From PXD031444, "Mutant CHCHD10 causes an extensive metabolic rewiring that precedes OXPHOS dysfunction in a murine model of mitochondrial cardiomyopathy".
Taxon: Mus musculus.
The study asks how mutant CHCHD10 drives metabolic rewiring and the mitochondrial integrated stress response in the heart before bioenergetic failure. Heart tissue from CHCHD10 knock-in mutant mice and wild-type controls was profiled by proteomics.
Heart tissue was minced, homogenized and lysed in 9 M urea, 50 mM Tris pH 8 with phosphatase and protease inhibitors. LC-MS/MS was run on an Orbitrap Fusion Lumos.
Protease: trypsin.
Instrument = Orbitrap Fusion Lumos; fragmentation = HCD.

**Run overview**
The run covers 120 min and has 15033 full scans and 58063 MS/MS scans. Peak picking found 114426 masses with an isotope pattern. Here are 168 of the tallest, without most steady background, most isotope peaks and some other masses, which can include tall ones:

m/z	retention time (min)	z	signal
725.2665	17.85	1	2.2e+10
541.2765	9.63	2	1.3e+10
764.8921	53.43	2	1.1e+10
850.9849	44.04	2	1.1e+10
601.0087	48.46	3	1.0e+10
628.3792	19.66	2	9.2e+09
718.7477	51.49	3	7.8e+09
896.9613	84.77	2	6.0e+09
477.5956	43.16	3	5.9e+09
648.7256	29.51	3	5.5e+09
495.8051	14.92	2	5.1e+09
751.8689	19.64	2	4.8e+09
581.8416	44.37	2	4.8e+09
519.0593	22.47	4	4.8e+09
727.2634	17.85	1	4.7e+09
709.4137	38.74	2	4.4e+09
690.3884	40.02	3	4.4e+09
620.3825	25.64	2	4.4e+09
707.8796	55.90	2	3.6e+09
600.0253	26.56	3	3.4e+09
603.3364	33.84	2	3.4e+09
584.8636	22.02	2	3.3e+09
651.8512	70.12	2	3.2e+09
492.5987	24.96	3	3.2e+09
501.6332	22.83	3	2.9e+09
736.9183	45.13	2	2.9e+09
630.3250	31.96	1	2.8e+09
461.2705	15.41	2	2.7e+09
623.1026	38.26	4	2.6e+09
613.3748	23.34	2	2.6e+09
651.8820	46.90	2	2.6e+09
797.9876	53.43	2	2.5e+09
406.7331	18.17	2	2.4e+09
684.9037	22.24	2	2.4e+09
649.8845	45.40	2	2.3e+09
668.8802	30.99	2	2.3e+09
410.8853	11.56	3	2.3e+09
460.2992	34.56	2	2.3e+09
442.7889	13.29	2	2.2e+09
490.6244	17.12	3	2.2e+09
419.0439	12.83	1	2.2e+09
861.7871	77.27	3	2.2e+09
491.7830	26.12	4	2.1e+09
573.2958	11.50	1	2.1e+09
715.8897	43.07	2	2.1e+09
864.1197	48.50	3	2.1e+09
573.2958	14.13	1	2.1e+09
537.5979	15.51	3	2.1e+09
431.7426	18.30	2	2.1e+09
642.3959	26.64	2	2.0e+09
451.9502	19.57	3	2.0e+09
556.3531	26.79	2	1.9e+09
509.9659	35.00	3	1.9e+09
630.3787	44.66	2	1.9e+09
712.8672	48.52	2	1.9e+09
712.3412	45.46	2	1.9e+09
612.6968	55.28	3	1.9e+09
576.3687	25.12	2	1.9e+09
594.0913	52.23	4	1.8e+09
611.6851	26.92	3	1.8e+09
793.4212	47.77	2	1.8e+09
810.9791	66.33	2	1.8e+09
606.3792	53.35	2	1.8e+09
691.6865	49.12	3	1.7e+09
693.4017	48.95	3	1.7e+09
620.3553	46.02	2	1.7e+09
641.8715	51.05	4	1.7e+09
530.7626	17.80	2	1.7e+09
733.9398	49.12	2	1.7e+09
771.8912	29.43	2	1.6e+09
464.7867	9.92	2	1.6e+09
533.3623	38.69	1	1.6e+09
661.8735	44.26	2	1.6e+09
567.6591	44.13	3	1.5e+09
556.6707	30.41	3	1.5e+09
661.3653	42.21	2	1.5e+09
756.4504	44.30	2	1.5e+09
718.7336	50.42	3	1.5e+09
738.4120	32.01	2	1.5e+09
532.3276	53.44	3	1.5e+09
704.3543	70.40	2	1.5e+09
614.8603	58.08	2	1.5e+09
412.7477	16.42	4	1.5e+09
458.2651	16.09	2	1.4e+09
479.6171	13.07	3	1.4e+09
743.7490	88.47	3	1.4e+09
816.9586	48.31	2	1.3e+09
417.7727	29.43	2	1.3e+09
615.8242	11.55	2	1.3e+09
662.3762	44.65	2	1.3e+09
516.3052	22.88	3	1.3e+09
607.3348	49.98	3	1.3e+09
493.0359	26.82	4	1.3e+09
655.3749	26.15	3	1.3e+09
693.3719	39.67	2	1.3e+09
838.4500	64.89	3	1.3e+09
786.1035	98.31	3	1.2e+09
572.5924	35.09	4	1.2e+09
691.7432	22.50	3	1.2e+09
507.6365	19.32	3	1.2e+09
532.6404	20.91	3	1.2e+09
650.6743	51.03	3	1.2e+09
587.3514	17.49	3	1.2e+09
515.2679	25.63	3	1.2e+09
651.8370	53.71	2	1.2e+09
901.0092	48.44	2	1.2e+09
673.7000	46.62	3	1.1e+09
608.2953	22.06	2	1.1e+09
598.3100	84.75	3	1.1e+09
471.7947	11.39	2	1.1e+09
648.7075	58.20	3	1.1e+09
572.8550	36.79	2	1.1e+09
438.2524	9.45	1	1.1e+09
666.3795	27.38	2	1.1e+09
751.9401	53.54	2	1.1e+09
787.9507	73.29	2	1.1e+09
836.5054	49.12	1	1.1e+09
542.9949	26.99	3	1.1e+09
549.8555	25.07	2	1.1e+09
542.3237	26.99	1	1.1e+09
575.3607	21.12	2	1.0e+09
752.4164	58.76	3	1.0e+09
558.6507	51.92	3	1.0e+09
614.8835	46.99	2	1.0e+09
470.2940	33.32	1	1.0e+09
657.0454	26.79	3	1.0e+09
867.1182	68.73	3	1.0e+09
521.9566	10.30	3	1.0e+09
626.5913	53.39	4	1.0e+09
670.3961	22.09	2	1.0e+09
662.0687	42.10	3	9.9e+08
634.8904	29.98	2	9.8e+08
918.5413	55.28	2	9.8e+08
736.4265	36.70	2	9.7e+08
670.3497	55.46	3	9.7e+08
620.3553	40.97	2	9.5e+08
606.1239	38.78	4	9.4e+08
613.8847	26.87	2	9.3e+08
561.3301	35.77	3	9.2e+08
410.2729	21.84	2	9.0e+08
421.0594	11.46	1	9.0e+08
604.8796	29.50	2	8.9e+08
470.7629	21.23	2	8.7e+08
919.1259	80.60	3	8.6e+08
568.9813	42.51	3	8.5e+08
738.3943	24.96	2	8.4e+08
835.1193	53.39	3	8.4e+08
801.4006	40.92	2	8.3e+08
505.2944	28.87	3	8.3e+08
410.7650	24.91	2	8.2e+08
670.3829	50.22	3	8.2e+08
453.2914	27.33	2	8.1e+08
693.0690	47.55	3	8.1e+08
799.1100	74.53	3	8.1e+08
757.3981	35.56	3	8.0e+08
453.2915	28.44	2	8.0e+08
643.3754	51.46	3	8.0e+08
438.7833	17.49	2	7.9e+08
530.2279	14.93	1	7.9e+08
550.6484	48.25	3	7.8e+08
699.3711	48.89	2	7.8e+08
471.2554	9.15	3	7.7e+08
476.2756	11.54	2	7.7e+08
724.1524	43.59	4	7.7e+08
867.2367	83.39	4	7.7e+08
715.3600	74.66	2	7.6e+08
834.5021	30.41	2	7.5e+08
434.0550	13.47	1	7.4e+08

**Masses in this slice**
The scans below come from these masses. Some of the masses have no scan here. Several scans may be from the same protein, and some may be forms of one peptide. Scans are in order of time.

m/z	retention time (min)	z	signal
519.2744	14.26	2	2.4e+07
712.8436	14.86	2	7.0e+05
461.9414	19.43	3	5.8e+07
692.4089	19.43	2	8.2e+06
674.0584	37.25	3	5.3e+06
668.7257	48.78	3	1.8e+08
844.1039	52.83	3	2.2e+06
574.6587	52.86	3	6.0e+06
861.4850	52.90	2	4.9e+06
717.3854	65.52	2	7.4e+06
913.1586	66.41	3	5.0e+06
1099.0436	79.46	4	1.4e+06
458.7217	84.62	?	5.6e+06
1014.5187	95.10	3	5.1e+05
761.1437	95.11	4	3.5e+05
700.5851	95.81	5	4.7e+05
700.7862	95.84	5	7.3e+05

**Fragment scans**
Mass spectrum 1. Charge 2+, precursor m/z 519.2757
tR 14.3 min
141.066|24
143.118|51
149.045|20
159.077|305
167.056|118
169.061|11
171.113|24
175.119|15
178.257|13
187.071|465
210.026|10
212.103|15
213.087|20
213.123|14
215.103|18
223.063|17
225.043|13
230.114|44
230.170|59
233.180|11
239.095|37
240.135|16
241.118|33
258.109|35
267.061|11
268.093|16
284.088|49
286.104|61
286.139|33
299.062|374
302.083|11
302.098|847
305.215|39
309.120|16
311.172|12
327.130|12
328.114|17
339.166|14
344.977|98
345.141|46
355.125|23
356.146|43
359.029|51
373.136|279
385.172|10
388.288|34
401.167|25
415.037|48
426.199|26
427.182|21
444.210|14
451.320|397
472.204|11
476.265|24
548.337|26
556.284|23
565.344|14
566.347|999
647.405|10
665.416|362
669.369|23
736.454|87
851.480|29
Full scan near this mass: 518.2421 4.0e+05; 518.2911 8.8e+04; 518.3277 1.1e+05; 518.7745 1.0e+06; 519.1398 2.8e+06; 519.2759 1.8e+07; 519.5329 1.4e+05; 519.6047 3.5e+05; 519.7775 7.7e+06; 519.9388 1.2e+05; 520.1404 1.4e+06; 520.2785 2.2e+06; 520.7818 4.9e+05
Likeliest peptide: DADAVDK[TMTpro]
Certainty: almost certain, 98%
Competing matches: none
Protein: Protein S100-A1 (S100a1, P56565)
Fragment assignments:
ion	m/z
int(AV-CO)	143.118
a2	159.077
b2-H2O	169.061
int(AV)	171.113
b2	187.071
int(VD)	215.103
int(ADA)	258.109
b3-H2O	284.088
int(DAV)	286.139
b3	302.098
cleaved tag	305.215
a4	345.141
b4-H2O	355.125
b4	373.136
int(DAVD)	401.167
a5	444.210
y1	451.320
b5	472.204
y2-H2O	548.337
y2	566.347
y3-H2O	647.405
y3	665.416
y4	736.454
y5	851.480

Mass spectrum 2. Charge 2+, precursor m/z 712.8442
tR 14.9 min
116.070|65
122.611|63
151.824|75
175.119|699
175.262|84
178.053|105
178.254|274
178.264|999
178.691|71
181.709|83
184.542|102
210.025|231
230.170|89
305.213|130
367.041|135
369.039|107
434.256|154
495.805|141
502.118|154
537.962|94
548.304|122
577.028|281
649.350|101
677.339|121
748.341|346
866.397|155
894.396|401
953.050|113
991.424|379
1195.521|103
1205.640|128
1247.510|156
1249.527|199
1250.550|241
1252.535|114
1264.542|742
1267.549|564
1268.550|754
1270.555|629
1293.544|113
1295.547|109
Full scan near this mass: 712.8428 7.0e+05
Likeliest peptide: [TMTpro]-ENEGC[Carbamidomethyl]LQDR
Certainty: highly likely, 95%
Competing matches: none
Protein: Ankyrin repeat and LEM domain-containing protein 2 (Ankle2, Q6P1H6)
Fragment assignments:
ion	m/z
y1	175.119
cleaved tag	305.213
b1	434.256
b2	548.304
a3	649.350
b3	677.339
y6	748.341
a5	866.397
b5	894.396
y8	991.424
b8	1250.550

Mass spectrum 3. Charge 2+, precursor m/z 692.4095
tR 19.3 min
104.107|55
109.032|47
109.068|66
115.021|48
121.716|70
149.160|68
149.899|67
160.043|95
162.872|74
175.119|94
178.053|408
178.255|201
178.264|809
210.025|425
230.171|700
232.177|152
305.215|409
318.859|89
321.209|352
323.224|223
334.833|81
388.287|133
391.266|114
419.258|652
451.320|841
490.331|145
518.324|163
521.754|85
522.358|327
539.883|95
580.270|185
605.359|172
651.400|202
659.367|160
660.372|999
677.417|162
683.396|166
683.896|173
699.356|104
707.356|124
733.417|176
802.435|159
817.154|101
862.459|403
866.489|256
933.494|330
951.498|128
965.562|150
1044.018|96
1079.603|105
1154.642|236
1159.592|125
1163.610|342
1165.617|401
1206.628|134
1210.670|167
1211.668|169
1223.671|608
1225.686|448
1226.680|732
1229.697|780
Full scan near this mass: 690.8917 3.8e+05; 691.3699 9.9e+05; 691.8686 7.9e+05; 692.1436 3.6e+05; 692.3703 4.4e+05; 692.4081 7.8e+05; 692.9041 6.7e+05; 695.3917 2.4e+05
Likeliest peptide: [TMTpro]-NVSQEAK[TMTpro]
Certainty: almost certain, 99%
Competing matches: none
Protein: Ribosomal protein S6 kinase alpha-5 (Rps6ka5, Q8C050)
Fragment assignments:
ion	m/z
cleaved tag	305.215
a1	391.266
b1	419.258
y1	451.320
a2	490.331
b2	518.324
y2	522.358
b3	605.359
y3	651.400
precursor-H2O²⁺	683.396
precursor-NH3²⁺	683.896
b4	733.417
b5	862.459
y5	866.489
b6	933.494
y6	965.562

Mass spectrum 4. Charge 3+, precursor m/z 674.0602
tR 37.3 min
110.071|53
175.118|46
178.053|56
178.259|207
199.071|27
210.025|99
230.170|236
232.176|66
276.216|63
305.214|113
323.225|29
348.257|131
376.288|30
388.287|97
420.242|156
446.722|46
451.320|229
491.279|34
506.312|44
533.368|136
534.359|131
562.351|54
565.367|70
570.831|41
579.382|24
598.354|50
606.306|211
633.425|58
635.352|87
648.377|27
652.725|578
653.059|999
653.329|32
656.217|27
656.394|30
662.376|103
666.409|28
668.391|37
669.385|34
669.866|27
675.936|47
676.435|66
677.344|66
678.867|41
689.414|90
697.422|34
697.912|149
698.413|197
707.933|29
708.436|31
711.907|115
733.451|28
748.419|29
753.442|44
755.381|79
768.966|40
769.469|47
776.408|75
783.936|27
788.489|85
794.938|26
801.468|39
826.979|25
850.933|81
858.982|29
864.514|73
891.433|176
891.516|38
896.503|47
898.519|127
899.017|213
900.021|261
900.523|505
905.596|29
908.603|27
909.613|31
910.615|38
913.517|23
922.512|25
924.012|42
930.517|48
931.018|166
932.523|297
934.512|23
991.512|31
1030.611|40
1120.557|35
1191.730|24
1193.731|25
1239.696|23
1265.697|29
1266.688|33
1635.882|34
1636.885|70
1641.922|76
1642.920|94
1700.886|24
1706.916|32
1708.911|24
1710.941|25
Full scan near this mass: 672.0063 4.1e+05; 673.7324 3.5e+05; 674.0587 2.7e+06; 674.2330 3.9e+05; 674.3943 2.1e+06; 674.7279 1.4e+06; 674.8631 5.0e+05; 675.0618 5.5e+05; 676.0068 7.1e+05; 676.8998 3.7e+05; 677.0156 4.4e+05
Likeliest peptide: [TMTpro]-DADAVDK[TMTpro]VM[Oxidation]K[TMTpro]
Certainty: almost certain, 99%
Competing matches: none
Protein: Protein S100-A1 (S100a1, P56565)
Fragment assignments:
ion	m/z
cleaved tag	305.214
b1	420.242
y1	451.320
b2	491.279
y4-CH4SO²⁺	533.368
y2-CH4SO	534.359
y4²⁺	565.367
y2	598.354
b3	606.306
y3-CH4SO	633.425
precursor-CH4SO³⁺	652.725
precursor-CH4SO³⁺ 13C	653.059
b7²⁺	662.376
y7-CH4SO²⁺	675.936
y7-CH4SO²⁺ 13C	676.435
b4	677.344
y3	697.422
y7²⁺	707.933
y7²⁺ 13C	708.436
b8²⁺	711.907
a5	748.419
b5	776.408
b6	891.433

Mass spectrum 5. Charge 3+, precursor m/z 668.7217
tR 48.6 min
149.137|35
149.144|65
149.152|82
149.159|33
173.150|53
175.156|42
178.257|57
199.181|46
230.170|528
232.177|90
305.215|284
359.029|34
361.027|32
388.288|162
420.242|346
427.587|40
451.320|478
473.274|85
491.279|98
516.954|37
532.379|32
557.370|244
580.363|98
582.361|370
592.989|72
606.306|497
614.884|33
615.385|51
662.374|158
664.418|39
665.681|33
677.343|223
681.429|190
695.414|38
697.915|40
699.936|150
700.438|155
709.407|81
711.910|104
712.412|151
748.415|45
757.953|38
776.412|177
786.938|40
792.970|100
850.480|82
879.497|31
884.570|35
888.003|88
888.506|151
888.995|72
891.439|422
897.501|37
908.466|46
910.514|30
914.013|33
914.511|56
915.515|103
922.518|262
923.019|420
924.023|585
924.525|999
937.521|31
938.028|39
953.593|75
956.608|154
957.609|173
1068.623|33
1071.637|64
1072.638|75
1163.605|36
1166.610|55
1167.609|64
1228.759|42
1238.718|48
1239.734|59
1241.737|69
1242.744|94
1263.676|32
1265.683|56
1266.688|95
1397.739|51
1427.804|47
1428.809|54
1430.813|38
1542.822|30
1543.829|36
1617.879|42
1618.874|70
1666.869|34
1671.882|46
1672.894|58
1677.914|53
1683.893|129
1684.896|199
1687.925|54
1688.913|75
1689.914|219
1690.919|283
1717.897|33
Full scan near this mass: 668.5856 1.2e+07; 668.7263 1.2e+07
Compared with scan 4, this peptide measures about 16.02 Da lighter. Recurring here: scan 4's b2, b3, b4, b5, b6, b7²⁺, b8²⁺ and y1. Moved by the same mass, divided by the ion's charge: that scan's y4²⁺ to 557.370, y7²⁺ to 699.936.
Likeliest peptide: [TMTpro]-DADAVDK[TMTpro]VMK[TMTpro]
Certainty: highly likely, 90%
Competing matches: none
Protein: Protein S100-A1 (S100a1, P56565)
Fragment assignments:
ion	m/z
cleaved tag	305.215
b1	420.242
y1	451.320
b2	491.279
y4²⁺	557.370
y2	582.361
b3	606.306
y5²⁺	614.884
b7²⁺	662.374
y6²⁺	664.418
b4	677.343
y3	681.429
y7²⁺	699.936
y7²⁺ 13C	700.438
b8²⁺	711.910
b8²⁺ 13C	712.412
a5	748.415
b5	776.412
y9²⁺	792.970
b6	891.439
y5	1228.759

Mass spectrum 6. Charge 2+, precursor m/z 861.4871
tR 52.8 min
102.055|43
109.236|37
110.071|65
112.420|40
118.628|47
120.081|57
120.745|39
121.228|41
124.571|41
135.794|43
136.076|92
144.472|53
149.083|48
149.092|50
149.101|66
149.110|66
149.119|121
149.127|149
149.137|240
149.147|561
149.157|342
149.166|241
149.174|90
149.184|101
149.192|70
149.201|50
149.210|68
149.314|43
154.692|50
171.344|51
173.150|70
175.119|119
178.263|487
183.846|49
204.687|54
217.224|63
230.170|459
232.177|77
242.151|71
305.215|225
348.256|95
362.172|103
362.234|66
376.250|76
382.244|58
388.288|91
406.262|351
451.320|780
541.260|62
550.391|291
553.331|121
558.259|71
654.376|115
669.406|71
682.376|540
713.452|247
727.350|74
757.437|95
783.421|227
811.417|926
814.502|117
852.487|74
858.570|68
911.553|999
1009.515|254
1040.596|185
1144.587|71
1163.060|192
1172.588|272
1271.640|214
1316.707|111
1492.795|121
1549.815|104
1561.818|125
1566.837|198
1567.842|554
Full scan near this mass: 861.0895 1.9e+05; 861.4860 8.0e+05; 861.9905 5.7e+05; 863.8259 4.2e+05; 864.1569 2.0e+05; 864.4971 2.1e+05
Likeliest peptide: [TMTpro]-TFEEPTYVK[TMTpro]
Certainty: almost certain, 99%
Competing matches: none
Protein: Cytochrome c oxidase subunit 1 (Mtco1, P00397)
Fragment assignments:
ion	m/z
immonium E	102.055
immonium F	120.081
immonium Y	136.076
cleaved tag	305.215
int(PTY)	362.172
b1	406.262
y1	451.320
y2	550.391
b2	553.331
a3	654.376
b3	682.376
y3	713.452
a4	783.421
b4	811.417
y4	814.502
precursor-H2O²⁺	852.487
y5	911.553
b6	1009.515
y6	1040.596
a7	1144.587
b7	1172.588
b8	1271.640
y8	1316.707

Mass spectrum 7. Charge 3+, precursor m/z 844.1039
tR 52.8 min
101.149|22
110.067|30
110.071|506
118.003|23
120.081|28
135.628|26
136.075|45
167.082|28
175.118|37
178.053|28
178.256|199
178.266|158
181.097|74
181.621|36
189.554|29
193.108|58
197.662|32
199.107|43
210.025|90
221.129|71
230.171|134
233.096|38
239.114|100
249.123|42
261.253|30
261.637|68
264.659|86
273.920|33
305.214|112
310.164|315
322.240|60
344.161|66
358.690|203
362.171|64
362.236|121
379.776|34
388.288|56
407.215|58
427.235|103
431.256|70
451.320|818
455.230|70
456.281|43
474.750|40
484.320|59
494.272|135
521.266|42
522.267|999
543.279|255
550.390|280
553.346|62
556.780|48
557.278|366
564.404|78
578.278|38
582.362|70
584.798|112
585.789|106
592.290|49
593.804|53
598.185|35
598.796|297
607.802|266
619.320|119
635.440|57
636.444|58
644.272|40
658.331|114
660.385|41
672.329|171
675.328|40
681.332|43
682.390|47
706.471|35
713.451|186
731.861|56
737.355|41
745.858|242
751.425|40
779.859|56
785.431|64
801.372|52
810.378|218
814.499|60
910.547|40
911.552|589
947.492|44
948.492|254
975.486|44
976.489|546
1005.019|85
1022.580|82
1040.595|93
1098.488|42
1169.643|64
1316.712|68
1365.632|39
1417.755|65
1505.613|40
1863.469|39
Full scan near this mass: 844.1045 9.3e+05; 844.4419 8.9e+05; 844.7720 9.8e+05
Relative to scan 6, the neutral mass is about 808.33 Da heavier. Shared peaks include that scan's y1, y2, y3, y4, y5, y6 and y8.
Likeliest peptide: [TMTpro]-GC[Carbamidomethyl]PPPYHTFEEPTYVK[TMTpro]
Certainty: almost certain, 99%
Competing matches: none
Protein: Cytochrome c oxidase subunit 1 (Mtco1, P00397)
Fragment assignments:
ion	m/z
immonium H	110.071
immonium F	120.081
immonium Y	136.075
int(PT-H2O)	181.097
int(PT)	199.107
int(TF-CO)	221.129
int(HT)	239.114
int(TF)	249.123
cleaved tag	305.214
int(PTY-H2O)	344.161
int(PTY)	362.171
b1	362.236
y1	451.320
int(PPPY)	455.230
y5²⁺	456.281
a2	494.272
b2	522.267
y2	550.390
b7²⁺	557.278
int(PPPYH)	592.290
b8-H2O²⁺	598.796
b8²⁺	607.802
b3	619.320
b9-H2O²⁺	672.329
b9²⁺	681.332
y3	713.451
b10²⁺	745.858
b11-H2O²⁺	801.372
b11²⁺	810.378
y4	814.499
y5	911.552
y13-H2O²⁺	947.492
a6	948.492
b6	976.489
y14²⁺	1005.019
y6-H2O	1022.580
y6	1040.595
y7	1169.643
y8	1316.712
y9	1417.755

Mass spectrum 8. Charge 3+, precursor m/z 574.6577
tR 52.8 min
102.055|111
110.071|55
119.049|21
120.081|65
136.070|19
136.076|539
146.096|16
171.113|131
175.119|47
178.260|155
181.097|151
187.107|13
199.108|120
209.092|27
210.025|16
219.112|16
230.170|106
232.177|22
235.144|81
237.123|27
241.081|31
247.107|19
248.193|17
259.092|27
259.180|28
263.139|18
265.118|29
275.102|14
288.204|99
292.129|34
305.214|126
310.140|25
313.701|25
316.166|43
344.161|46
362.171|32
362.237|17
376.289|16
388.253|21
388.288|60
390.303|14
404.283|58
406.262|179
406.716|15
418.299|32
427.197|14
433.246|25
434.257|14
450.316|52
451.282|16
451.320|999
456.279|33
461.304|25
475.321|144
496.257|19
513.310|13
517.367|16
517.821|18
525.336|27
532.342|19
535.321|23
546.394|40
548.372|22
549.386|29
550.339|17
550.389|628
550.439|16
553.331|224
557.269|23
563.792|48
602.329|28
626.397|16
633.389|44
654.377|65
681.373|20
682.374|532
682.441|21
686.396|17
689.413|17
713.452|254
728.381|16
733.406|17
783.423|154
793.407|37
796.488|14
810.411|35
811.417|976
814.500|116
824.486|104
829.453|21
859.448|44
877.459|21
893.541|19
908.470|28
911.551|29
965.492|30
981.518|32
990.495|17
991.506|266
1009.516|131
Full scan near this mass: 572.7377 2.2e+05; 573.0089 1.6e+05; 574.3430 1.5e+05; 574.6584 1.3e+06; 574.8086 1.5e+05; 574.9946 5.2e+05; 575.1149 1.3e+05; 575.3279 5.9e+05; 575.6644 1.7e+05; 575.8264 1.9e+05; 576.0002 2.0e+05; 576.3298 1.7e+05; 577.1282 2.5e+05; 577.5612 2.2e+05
Same neutral mass as scan 6, in a different charge state and at about the same time. The peaks in common include scan 6's b3, b4, b6, y1, y2, y3, y4 and y5.
Likeliest peptide: [TMTpro]-TFEEPTYVK[TMTpro]
Certainty: almost certain, 99%
Competing matches: none
Protein: Cytochrome c oxidase subunit 1 (Mtco1, P00397)
Fragment assignments:
ion	m/z
immonium E	102.055
immonium F	120.081
immonium Y	136.076
int(PT-CO)	171.113
int(PT-H2O)	181.097
int(PT)	199.108
int(YV-CO)	235.144
int(TY-CO)	237.123
int(EE-H2O)	241.081
int(TY-H2O)	247.107
int(EE)	259.092
int(YV)	263.139
int(TY)	265.118
cleaved tag	305.214
int(PTY-H2O)	344.161
int(PTY)	362.171
b1	406.262
y1	451.320
y5²⁺	456.279
a2	525.336
b2-H2O	535.321
y2	550.389
b2	553.331
a3	654.377
b3	682.374
y3	713.452
a4	783.423
b4-H2O	793.407
y4-H2O	796.488
b4	811.417
y4	814.500
y5-H2O	893.541
b5	908.470
y5	911.551
a6	981.518
b6-H2O	991.506
b6	1009.516

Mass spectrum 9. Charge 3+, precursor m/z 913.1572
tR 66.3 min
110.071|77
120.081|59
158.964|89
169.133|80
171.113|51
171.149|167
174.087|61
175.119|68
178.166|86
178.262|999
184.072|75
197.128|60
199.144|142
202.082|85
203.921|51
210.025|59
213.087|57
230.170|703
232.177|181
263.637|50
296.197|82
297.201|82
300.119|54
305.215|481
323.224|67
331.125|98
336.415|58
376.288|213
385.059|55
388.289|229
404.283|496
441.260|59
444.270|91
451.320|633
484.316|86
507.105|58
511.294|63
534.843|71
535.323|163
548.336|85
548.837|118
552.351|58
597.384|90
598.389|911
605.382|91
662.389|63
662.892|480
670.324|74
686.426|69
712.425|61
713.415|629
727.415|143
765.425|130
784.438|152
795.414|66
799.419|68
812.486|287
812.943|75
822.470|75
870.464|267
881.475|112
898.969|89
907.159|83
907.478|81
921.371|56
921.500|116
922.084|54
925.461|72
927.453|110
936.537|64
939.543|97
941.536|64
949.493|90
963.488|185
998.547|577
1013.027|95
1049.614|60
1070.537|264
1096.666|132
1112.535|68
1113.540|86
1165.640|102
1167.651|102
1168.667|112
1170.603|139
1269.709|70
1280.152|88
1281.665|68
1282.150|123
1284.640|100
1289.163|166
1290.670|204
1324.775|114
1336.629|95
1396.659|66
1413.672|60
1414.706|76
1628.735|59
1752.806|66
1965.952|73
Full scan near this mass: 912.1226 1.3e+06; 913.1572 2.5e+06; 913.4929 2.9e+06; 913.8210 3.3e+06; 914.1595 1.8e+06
Likeliest peptide: [TMTpro]-VMK[TMTpro]ELDENGDGEVDFK[TMTpro]
Certainty: almost certain, 99%
Competing matches: none
Protein: Protein S100-A1 (S100a1, P56565)
Fragment assignments:
ion	m/z
immonium F	120.081
cleaved tag	305.215
a1	376.288
b1	404.283
y1	451.320
b3²⁺	484.316
b2	535.323
b4²⁺	548.837
y2	598.389
b5²⁺	605.382
b6²⁺	662.892
y3	713.415
b7²⁺	727.415
b8²⁺	784.438
y4	812.486
b9²⁺	812.943
b10²⁺	870.464
b11²⁺	898.969
precursor-H2O³⁺	907.159
precursor-NH3³⁺	907.478
y5	941.536
b12²⁺	963.488
y6	998.547
b13²⁺	1013.027
b14²⁺	1070.537
b4	1096.666
y8	1170.603
y9	1284.640
b6	1324.775
y10-NH3	1396.659
y10	1413.672
y13-H2O	1752.806

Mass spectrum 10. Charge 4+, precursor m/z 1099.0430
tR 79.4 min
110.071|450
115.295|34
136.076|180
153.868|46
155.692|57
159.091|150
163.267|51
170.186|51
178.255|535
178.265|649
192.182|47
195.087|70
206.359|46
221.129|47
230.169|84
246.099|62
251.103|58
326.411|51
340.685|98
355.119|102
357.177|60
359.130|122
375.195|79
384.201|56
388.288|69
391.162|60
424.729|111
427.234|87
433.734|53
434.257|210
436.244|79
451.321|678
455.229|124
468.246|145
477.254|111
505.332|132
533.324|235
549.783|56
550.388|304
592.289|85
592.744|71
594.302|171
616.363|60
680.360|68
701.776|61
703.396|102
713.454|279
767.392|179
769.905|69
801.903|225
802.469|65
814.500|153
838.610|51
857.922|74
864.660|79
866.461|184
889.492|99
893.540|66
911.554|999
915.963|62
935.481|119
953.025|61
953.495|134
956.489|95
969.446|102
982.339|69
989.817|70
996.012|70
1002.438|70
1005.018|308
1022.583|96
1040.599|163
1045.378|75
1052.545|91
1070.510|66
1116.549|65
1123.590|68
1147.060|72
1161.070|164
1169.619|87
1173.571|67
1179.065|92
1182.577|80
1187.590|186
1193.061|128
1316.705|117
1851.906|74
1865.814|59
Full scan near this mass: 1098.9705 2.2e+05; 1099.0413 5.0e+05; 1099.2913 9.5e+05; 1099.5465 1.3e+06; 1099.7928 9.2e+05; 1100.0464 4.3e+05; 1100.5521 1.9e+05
Relative to scan 7, this peptide measures about 1862.85 Da heavier. Shared peaks include that scan's y1, y2, y3, y4, y5, y6, y8 and y14²⁺.
Likeliest peptide: [TMTpro]-EVM[Oxidation]SVSYASTNLEWLHGC[Carbamidomethyl]PPPYHTFEEPTYVK[TMTpro]
Certainty: almost certain, 99%
Competing matches: none
Protein: Cytochrome c oxidase subunit 1 (Mtco1, P00397)
Fragment assignments:
ion	m/z
immonium H	110.071
immonium Y	136.076
immonium W	159.091
int(HG)	195.087
int(SY)	251.103
int(HGC[Carbamidomethyl])	355.119
int(NLE)	357.177
b1	434.257
y1	451.321
int(PPPY)	455.229
a2	505.332
b2	533.324
y2	550.388
int(PPPYH)	592.289
b3-CH4SO	616.363
b3	680.360
b4-CH4SO	703.396
y3	713.454
b4	767.392
y4	814.500
b5	866.461
b6-CH4SO	889.492
y5-H2O	893.540
y5	911.554
b6-H2O	935.481
b6	953.495
y13²⁺	956.489
y14-H2O²⁺	996.012
y14²⁺	1005.018
y6-H2O	1022.583
y6	1040.599
b7	1116.549
b8-CH4SO	1123.590
y17-NH3²⁺	1173.571
b8	1187.590
b18²⁺	1193.061
y8	1316.705

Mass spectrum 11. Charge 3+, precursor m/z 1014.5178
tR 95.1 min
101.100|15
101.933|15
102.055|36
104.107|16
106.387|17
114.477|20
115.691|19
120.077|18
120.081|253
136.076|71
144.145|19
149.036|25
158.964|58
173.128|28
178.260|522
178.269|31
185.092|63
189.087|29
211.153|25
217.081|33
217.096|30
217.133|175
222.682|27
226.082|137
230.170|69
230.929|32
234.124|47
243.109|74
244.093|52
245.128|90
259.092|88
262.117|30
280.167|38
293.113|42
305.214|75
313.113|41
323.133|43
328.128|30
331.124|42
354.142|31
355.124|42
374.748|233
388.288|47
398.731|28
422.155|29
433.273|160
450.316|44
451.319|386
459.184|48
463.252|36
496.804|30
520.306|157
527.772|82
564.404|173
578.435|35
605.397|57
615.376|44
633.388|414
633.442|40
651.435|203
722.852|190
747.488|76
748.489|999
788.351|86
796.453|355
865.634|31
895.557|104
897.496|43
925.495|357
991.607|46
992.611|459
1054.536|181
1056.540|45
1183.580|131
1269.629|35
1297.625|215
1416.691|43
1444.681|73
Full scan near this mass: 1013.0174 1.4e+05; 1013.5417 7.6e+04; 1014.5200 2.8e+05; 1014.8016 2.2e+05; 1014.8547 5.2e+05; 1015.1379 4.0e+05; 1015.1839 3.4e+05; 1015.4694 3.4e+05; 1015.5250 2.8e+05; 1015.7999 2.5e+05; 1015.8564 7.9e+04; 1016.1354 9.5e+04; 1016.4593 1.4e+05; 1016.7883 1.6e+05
Likeliest peptide: [TMTpro]-QSLYEEENFFSENQPFPSLK[TMTpro]
Certainty: almost certain, 99%
Competing matches: none
Protein: Glycerophosphocholine phosphodiesterase GPCPD1 (Gpcpd1, Q8C0L9)
Fragment assignments:
ion	m/z
immonium E	102.055
immonium F	120.081
immonium Y	136.076
int(PS)	185.092
int(SE-CO)	189.087
int(SE)	217.081
int(PF-CO)	217.133
int(EN-H2O)	226.082
int(NF-CO)	234.124
int(NQ)	243.109
int(EN)	244.093
int(PF)	245.128
int(EE)	259.092
int(NF)	262.117
int(YE)	293.113
cleaved tag	305.214
int(SEN-H2O)	313.113
int(SEN)	331.124
y4²⁺	374.748
int(YEE)	422.155
b1	433.273
y1	451.319
int(SENQ)	459.184
y6²⁺	496.804
b2	520.306
y2	564.404
a3	605.397
b3-H2O	615.376
b3	633.388
y3	651.435
y4	748.489
b4	796.453
y5	895.557
a5	897.496
b5	925.495
y6	992.611
b6	1054.536
b7	1183.580
a8	1269.629
b8	1297.625
a9	1416.691
b9	1444.681

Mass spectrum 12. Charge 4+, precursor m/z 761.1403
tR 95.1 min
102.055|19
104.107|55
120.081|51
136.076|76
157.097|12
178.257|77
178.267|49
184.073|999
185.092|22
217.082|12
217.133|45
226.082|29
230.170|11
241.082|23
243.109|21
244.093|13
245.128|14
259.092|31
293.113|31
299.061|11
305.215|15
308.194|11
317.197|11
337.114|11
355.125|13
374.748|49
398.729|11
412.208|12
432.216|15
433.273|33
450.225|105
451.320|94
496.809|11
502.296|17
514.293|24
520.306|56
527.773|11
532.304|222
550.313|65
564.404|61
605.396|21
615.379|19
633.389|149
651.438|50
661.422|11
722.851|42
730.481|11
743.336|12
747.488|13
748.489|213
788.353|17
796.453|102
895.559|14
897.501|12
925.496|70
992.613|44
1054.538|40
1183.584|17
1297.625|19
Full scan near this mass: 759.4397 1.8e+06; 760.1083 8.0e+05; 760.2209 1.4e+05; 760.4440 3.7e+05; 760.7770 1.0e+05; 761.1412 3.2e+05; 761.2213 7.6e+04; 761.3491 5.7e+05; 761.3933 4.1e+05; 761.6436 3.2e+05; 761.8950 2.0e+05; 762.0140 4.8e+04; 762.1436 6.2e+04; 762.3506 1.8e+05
Same neutral mass as scan 11, at another charge and at about the same time. Shared peaks include scan 11's y1, y2, y3, y4, y4²⁺, y5, y6 and y6²⁺.
Likeliest peptide: [TMTpro]-QSLYEEENFFSENQPFPSLK[TMTpro]
Certainty: almost certain, 99%
Competing matches: none
Protein: Glycerophosphocholine phosphodiesterase GPCPD1 (Gpcpd1, Q8C0L9)
Fragment assignments:
ion	m/z
immonium E	102.055
immonium F	120.081
immonium Y	136.076
cleaved tag	305.215
y4²⁺	374.748
b1	433.273
y1	451.320
y6²⁺	496.809
b2-H2O	502.296
b2	520.306
y2	564.404
a3	605.396
b3-H2O	615.379
b3	633.389
y3	651.438
y4-H2O	730.481
y4	748.489
b4	796.453
y5	895.559
a5	897.501
b5	925.496
y6	992.613
b6	1054.538
b7	1183.584
b8	1297.625

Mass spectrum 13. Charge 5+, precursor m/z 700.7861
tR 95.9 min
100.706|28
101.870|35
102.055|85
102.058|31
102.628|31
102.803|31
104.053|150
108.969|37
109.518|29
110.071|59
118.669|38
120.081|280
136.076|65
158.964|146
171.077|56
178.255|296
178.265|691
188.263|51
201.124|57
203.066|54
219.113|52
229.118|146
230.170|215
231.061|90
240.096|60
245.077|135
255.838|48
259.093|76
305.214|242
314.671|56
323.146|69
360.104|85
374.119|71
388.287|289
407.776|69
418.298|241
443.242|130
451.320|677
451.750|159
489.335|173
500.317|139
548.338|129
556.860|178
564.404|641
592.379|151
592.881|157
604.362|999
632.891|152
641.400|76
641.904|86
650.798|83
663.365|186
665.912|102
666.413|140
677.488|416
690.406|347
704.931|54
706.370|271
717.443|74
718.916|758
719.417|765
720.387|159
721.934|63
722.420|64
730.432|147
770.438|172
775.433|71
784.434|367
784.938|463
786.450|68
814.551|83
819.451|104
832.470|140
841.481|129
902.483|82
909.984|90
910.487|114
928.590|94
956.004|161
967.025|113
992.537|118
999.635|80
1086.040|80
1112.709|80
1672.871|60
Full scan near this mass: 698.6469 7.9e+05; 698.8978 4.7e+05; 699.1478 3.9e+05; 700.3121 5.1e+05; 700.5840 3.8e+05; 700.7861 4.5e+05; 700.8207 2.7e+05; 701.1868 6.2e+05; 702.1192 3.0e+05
Likeliest peptide: [TMTpro]-LADIDK[TMTpro]DGMLDDEEFALANHLIK[TMTpro] with an M+1 precursor
Certainty: almost certain, 99%
Competing matches: none
Protein: EH domain-containing protein 3 (Ehd3, Q9QXY6)
Fragment assignments:
ion	m/z
immonium E	102.055
immonium M	104.053
immonium H	110.071
immonium F	120.081
int(DI-CO)	201.124
int(DD-CO)	203.066
int(FA)	219.113
int(DI)	229.118
int(DD)	231.061
int(DE)	245.077
int(EE)	259.093
cleaved tag	305.214
int(ANH)	323.146
int(DDE)	360.104
int(DEE)	374.119
y4²⁺	407.776
b1	418.298
y1	451.320
b2	489.335
y6²⁺	500.317
int(DK[TMTpro])	548.338
y7²⁺	556.860
y2	564.404
y8²⁺	592.379
y8²⁺ 13C	592.881
b3	604.362
b6²⁺	632.891
int(DK[TMTpro]D)	663.365
y9²⁺	665.912
y9²⁺ 13C	666.413
y3	677.488
b7²⁺	690.406
b4	717.443
b8²⁺	718.916
b8²⁺ 13C	719.417
int(DK[TMTpro]DG)	720.387
y10²⁺	730.432
b9-H2O²⁺	775.433
b9²⁺	784.434
b9²⁺ 13C	784.938
y11-NH3²⁺	786.450
y4	814.551
b5	832.470
y13²⁺	909.984
y13²⁺ 13C	910.487
y5	928.590
b12²⁺	956.004
y6	999.635
y7	1112.709

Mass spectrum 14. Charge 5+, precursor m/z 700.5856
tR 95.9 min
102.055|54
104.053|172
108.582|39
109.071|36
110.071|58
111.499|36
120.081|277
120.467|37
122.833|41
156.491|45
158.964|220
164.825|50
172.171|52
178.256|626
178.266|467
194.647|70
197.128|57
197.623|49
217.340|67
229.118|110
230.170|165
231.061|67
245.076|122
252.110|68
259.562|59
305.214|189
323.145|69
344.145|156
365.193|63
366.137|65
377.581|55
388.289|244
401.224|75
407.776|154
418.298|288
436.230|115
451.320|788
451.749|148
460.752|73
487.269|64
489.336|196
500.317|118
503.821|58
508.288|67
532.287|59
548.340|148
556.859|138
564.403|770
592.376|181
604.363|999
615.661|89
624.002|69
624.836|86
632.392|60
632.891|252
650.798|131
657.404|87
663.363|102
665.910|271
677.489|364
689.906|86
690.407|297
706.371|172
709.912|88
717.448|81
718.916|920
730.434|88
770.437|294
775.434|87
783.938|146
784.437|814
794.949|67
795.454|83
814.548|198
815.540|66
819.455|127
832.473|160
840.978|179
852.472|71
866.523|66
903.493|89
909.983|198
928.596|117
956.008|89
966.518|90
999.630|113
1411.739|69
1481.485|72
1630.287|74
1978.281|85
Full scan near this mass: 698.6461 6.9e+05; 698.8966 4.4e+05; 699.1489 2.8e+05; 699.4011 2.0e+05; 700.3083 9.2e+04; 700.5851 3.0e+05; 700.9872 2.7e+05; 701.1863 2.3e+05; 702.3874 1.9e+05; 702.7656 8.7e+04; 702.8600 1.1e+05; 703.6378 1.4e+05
Likeliest peptide: [TMTpro]-LADIDK[TMTpro]DGMLDDEEFALANHLIK[TMTpro]
Certainty: almost certain, 99%
Competing matches: none
Protein: EH domain-containing protein 3 (Ehd3, Q9QXY6)
Fragment assignments:
ion	m/z
immonium E	102.055
immonium M	104.053
immonium H	110.071
immonium F	120.081
int(DI)	229.118
int(DD)	231.061
int(DE)	245.076
int(NH)	252.110
cleaved tag	305.214
int(ANH)	323.145
int(DID)	344.145
int(NHL)	365.193
y4²⁺	407.776
b1	418.298
int(LANH)	436.230
y1	451.320
b2	489.336
y6²⁺	500.317
int(DK[TMTpro])	548.340
y7²⁺	556.859
y2	564.403
y8²⁺	592.376
b3	604.363
b6²⁺	632.891
y9-NH3²⁺	657.404
int(DK[TMTpro]D)	663.363
y9²⁺	665.910
y3	677.489
b7²⁺	690.407
b8-H2O²⁺	709.912
b4	717.448
b8²⁺	718.916
y10²⁺	730.434
b9-H2O²⁺	775.434
b9²⁺	784.437
y11²⁺	794.949
y11²⁺ 13C	795.454
y4	814.548
b5	832.473
b10²⁺	840.978
y12²⁺	852.472
y13²⁺	909.983
y5	928.596
b12²⁺	956.008
y14²⁺	966.518
y6	999.630

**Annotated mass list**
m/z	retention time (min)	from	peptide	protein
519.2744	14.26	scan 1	DADAVDK[TMTpro]	S100a1
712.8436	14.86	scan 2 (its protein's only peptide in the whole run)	[TMTpro]-ENEGC[Carbamidomethyl]LQDR	Ankle2 (rests on one peptide)
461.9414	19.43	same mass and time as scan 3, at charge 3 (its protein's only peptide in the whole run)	[TMTpro]-NVSQEAK[TMTpro]	Rps6ka5 (rests on one peptide)
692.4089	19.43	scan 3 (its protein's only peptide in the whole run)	[TMTpro]-NVSQEAK[TMTpro]	Rps6ka5 (rests on one peptide)
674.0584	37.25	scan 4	[TMTpro]-DADAVDK[TMTpro]VM[Oxidation]K[TMTpro]	S100a1
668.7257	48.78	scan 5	[TMTpro]-DADAVDK[TMTpro]VMK[TMTpro]	S100a1
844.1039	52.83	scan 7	[TMTpro]-GC[Carbamidomethyl]PPPYHTFEEPTYVK[TMTpro]	Mtco1
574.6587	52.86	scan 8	[TMTpro]-TFEEPTYVK[TMTpro]	Mtco1
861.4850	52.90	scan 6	[TMTpro]-TFEEPTYVK[TMTpro]	Mtco1
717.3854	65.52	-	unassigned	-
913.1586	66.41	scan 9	[TMTpro]-VMK[TMTpro]ELDENGDGEVDFK[TMTpro]	S100a1
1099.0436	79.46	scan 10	[TMTpro]-EVM[Oxidation]SVSYASTNLEWLHGC[Carbamidomethyl]PPPYHTFEEPTYVK[TMTpro]	Mtco1
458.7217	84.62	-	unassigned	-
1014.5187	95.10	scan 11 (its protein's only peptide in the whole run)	[TMTpro]-QSLYEEENFFSENQPFPSLK[TMTpro]	Gpcpd1 (rests on one peptide)
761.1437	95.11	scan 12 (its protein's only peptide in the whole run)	[TMTpro]-QSLYEEENFFSENQPFPSLK[TMTpro]	Gpcpd1 (rests on one peptide)
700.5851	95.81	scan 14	[TMTpro]-LADIDK[TMTpro]DGMLDDEEFALANHLIK[TMTpro]	Ehd3
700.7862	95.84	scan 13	[TMTpro]-LADIDK[TMTpro]DGMLDDEEFALANHLIK[TMTpro] with an M+1 precursor	Ehd3

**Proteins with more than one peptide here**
- Scans 1, 4, 5 and 9: 3 peptides of Protein S100-A1 (S100a1, P56565). These scans cover residues 51-73 of its 94 residues.
- Scans 6, 7, 8 and 10: 3 peptides of Cytochrome c oxidase subunit 1 (Mtco1, P00397). These scans cover residues 481-512 of its 514 residues.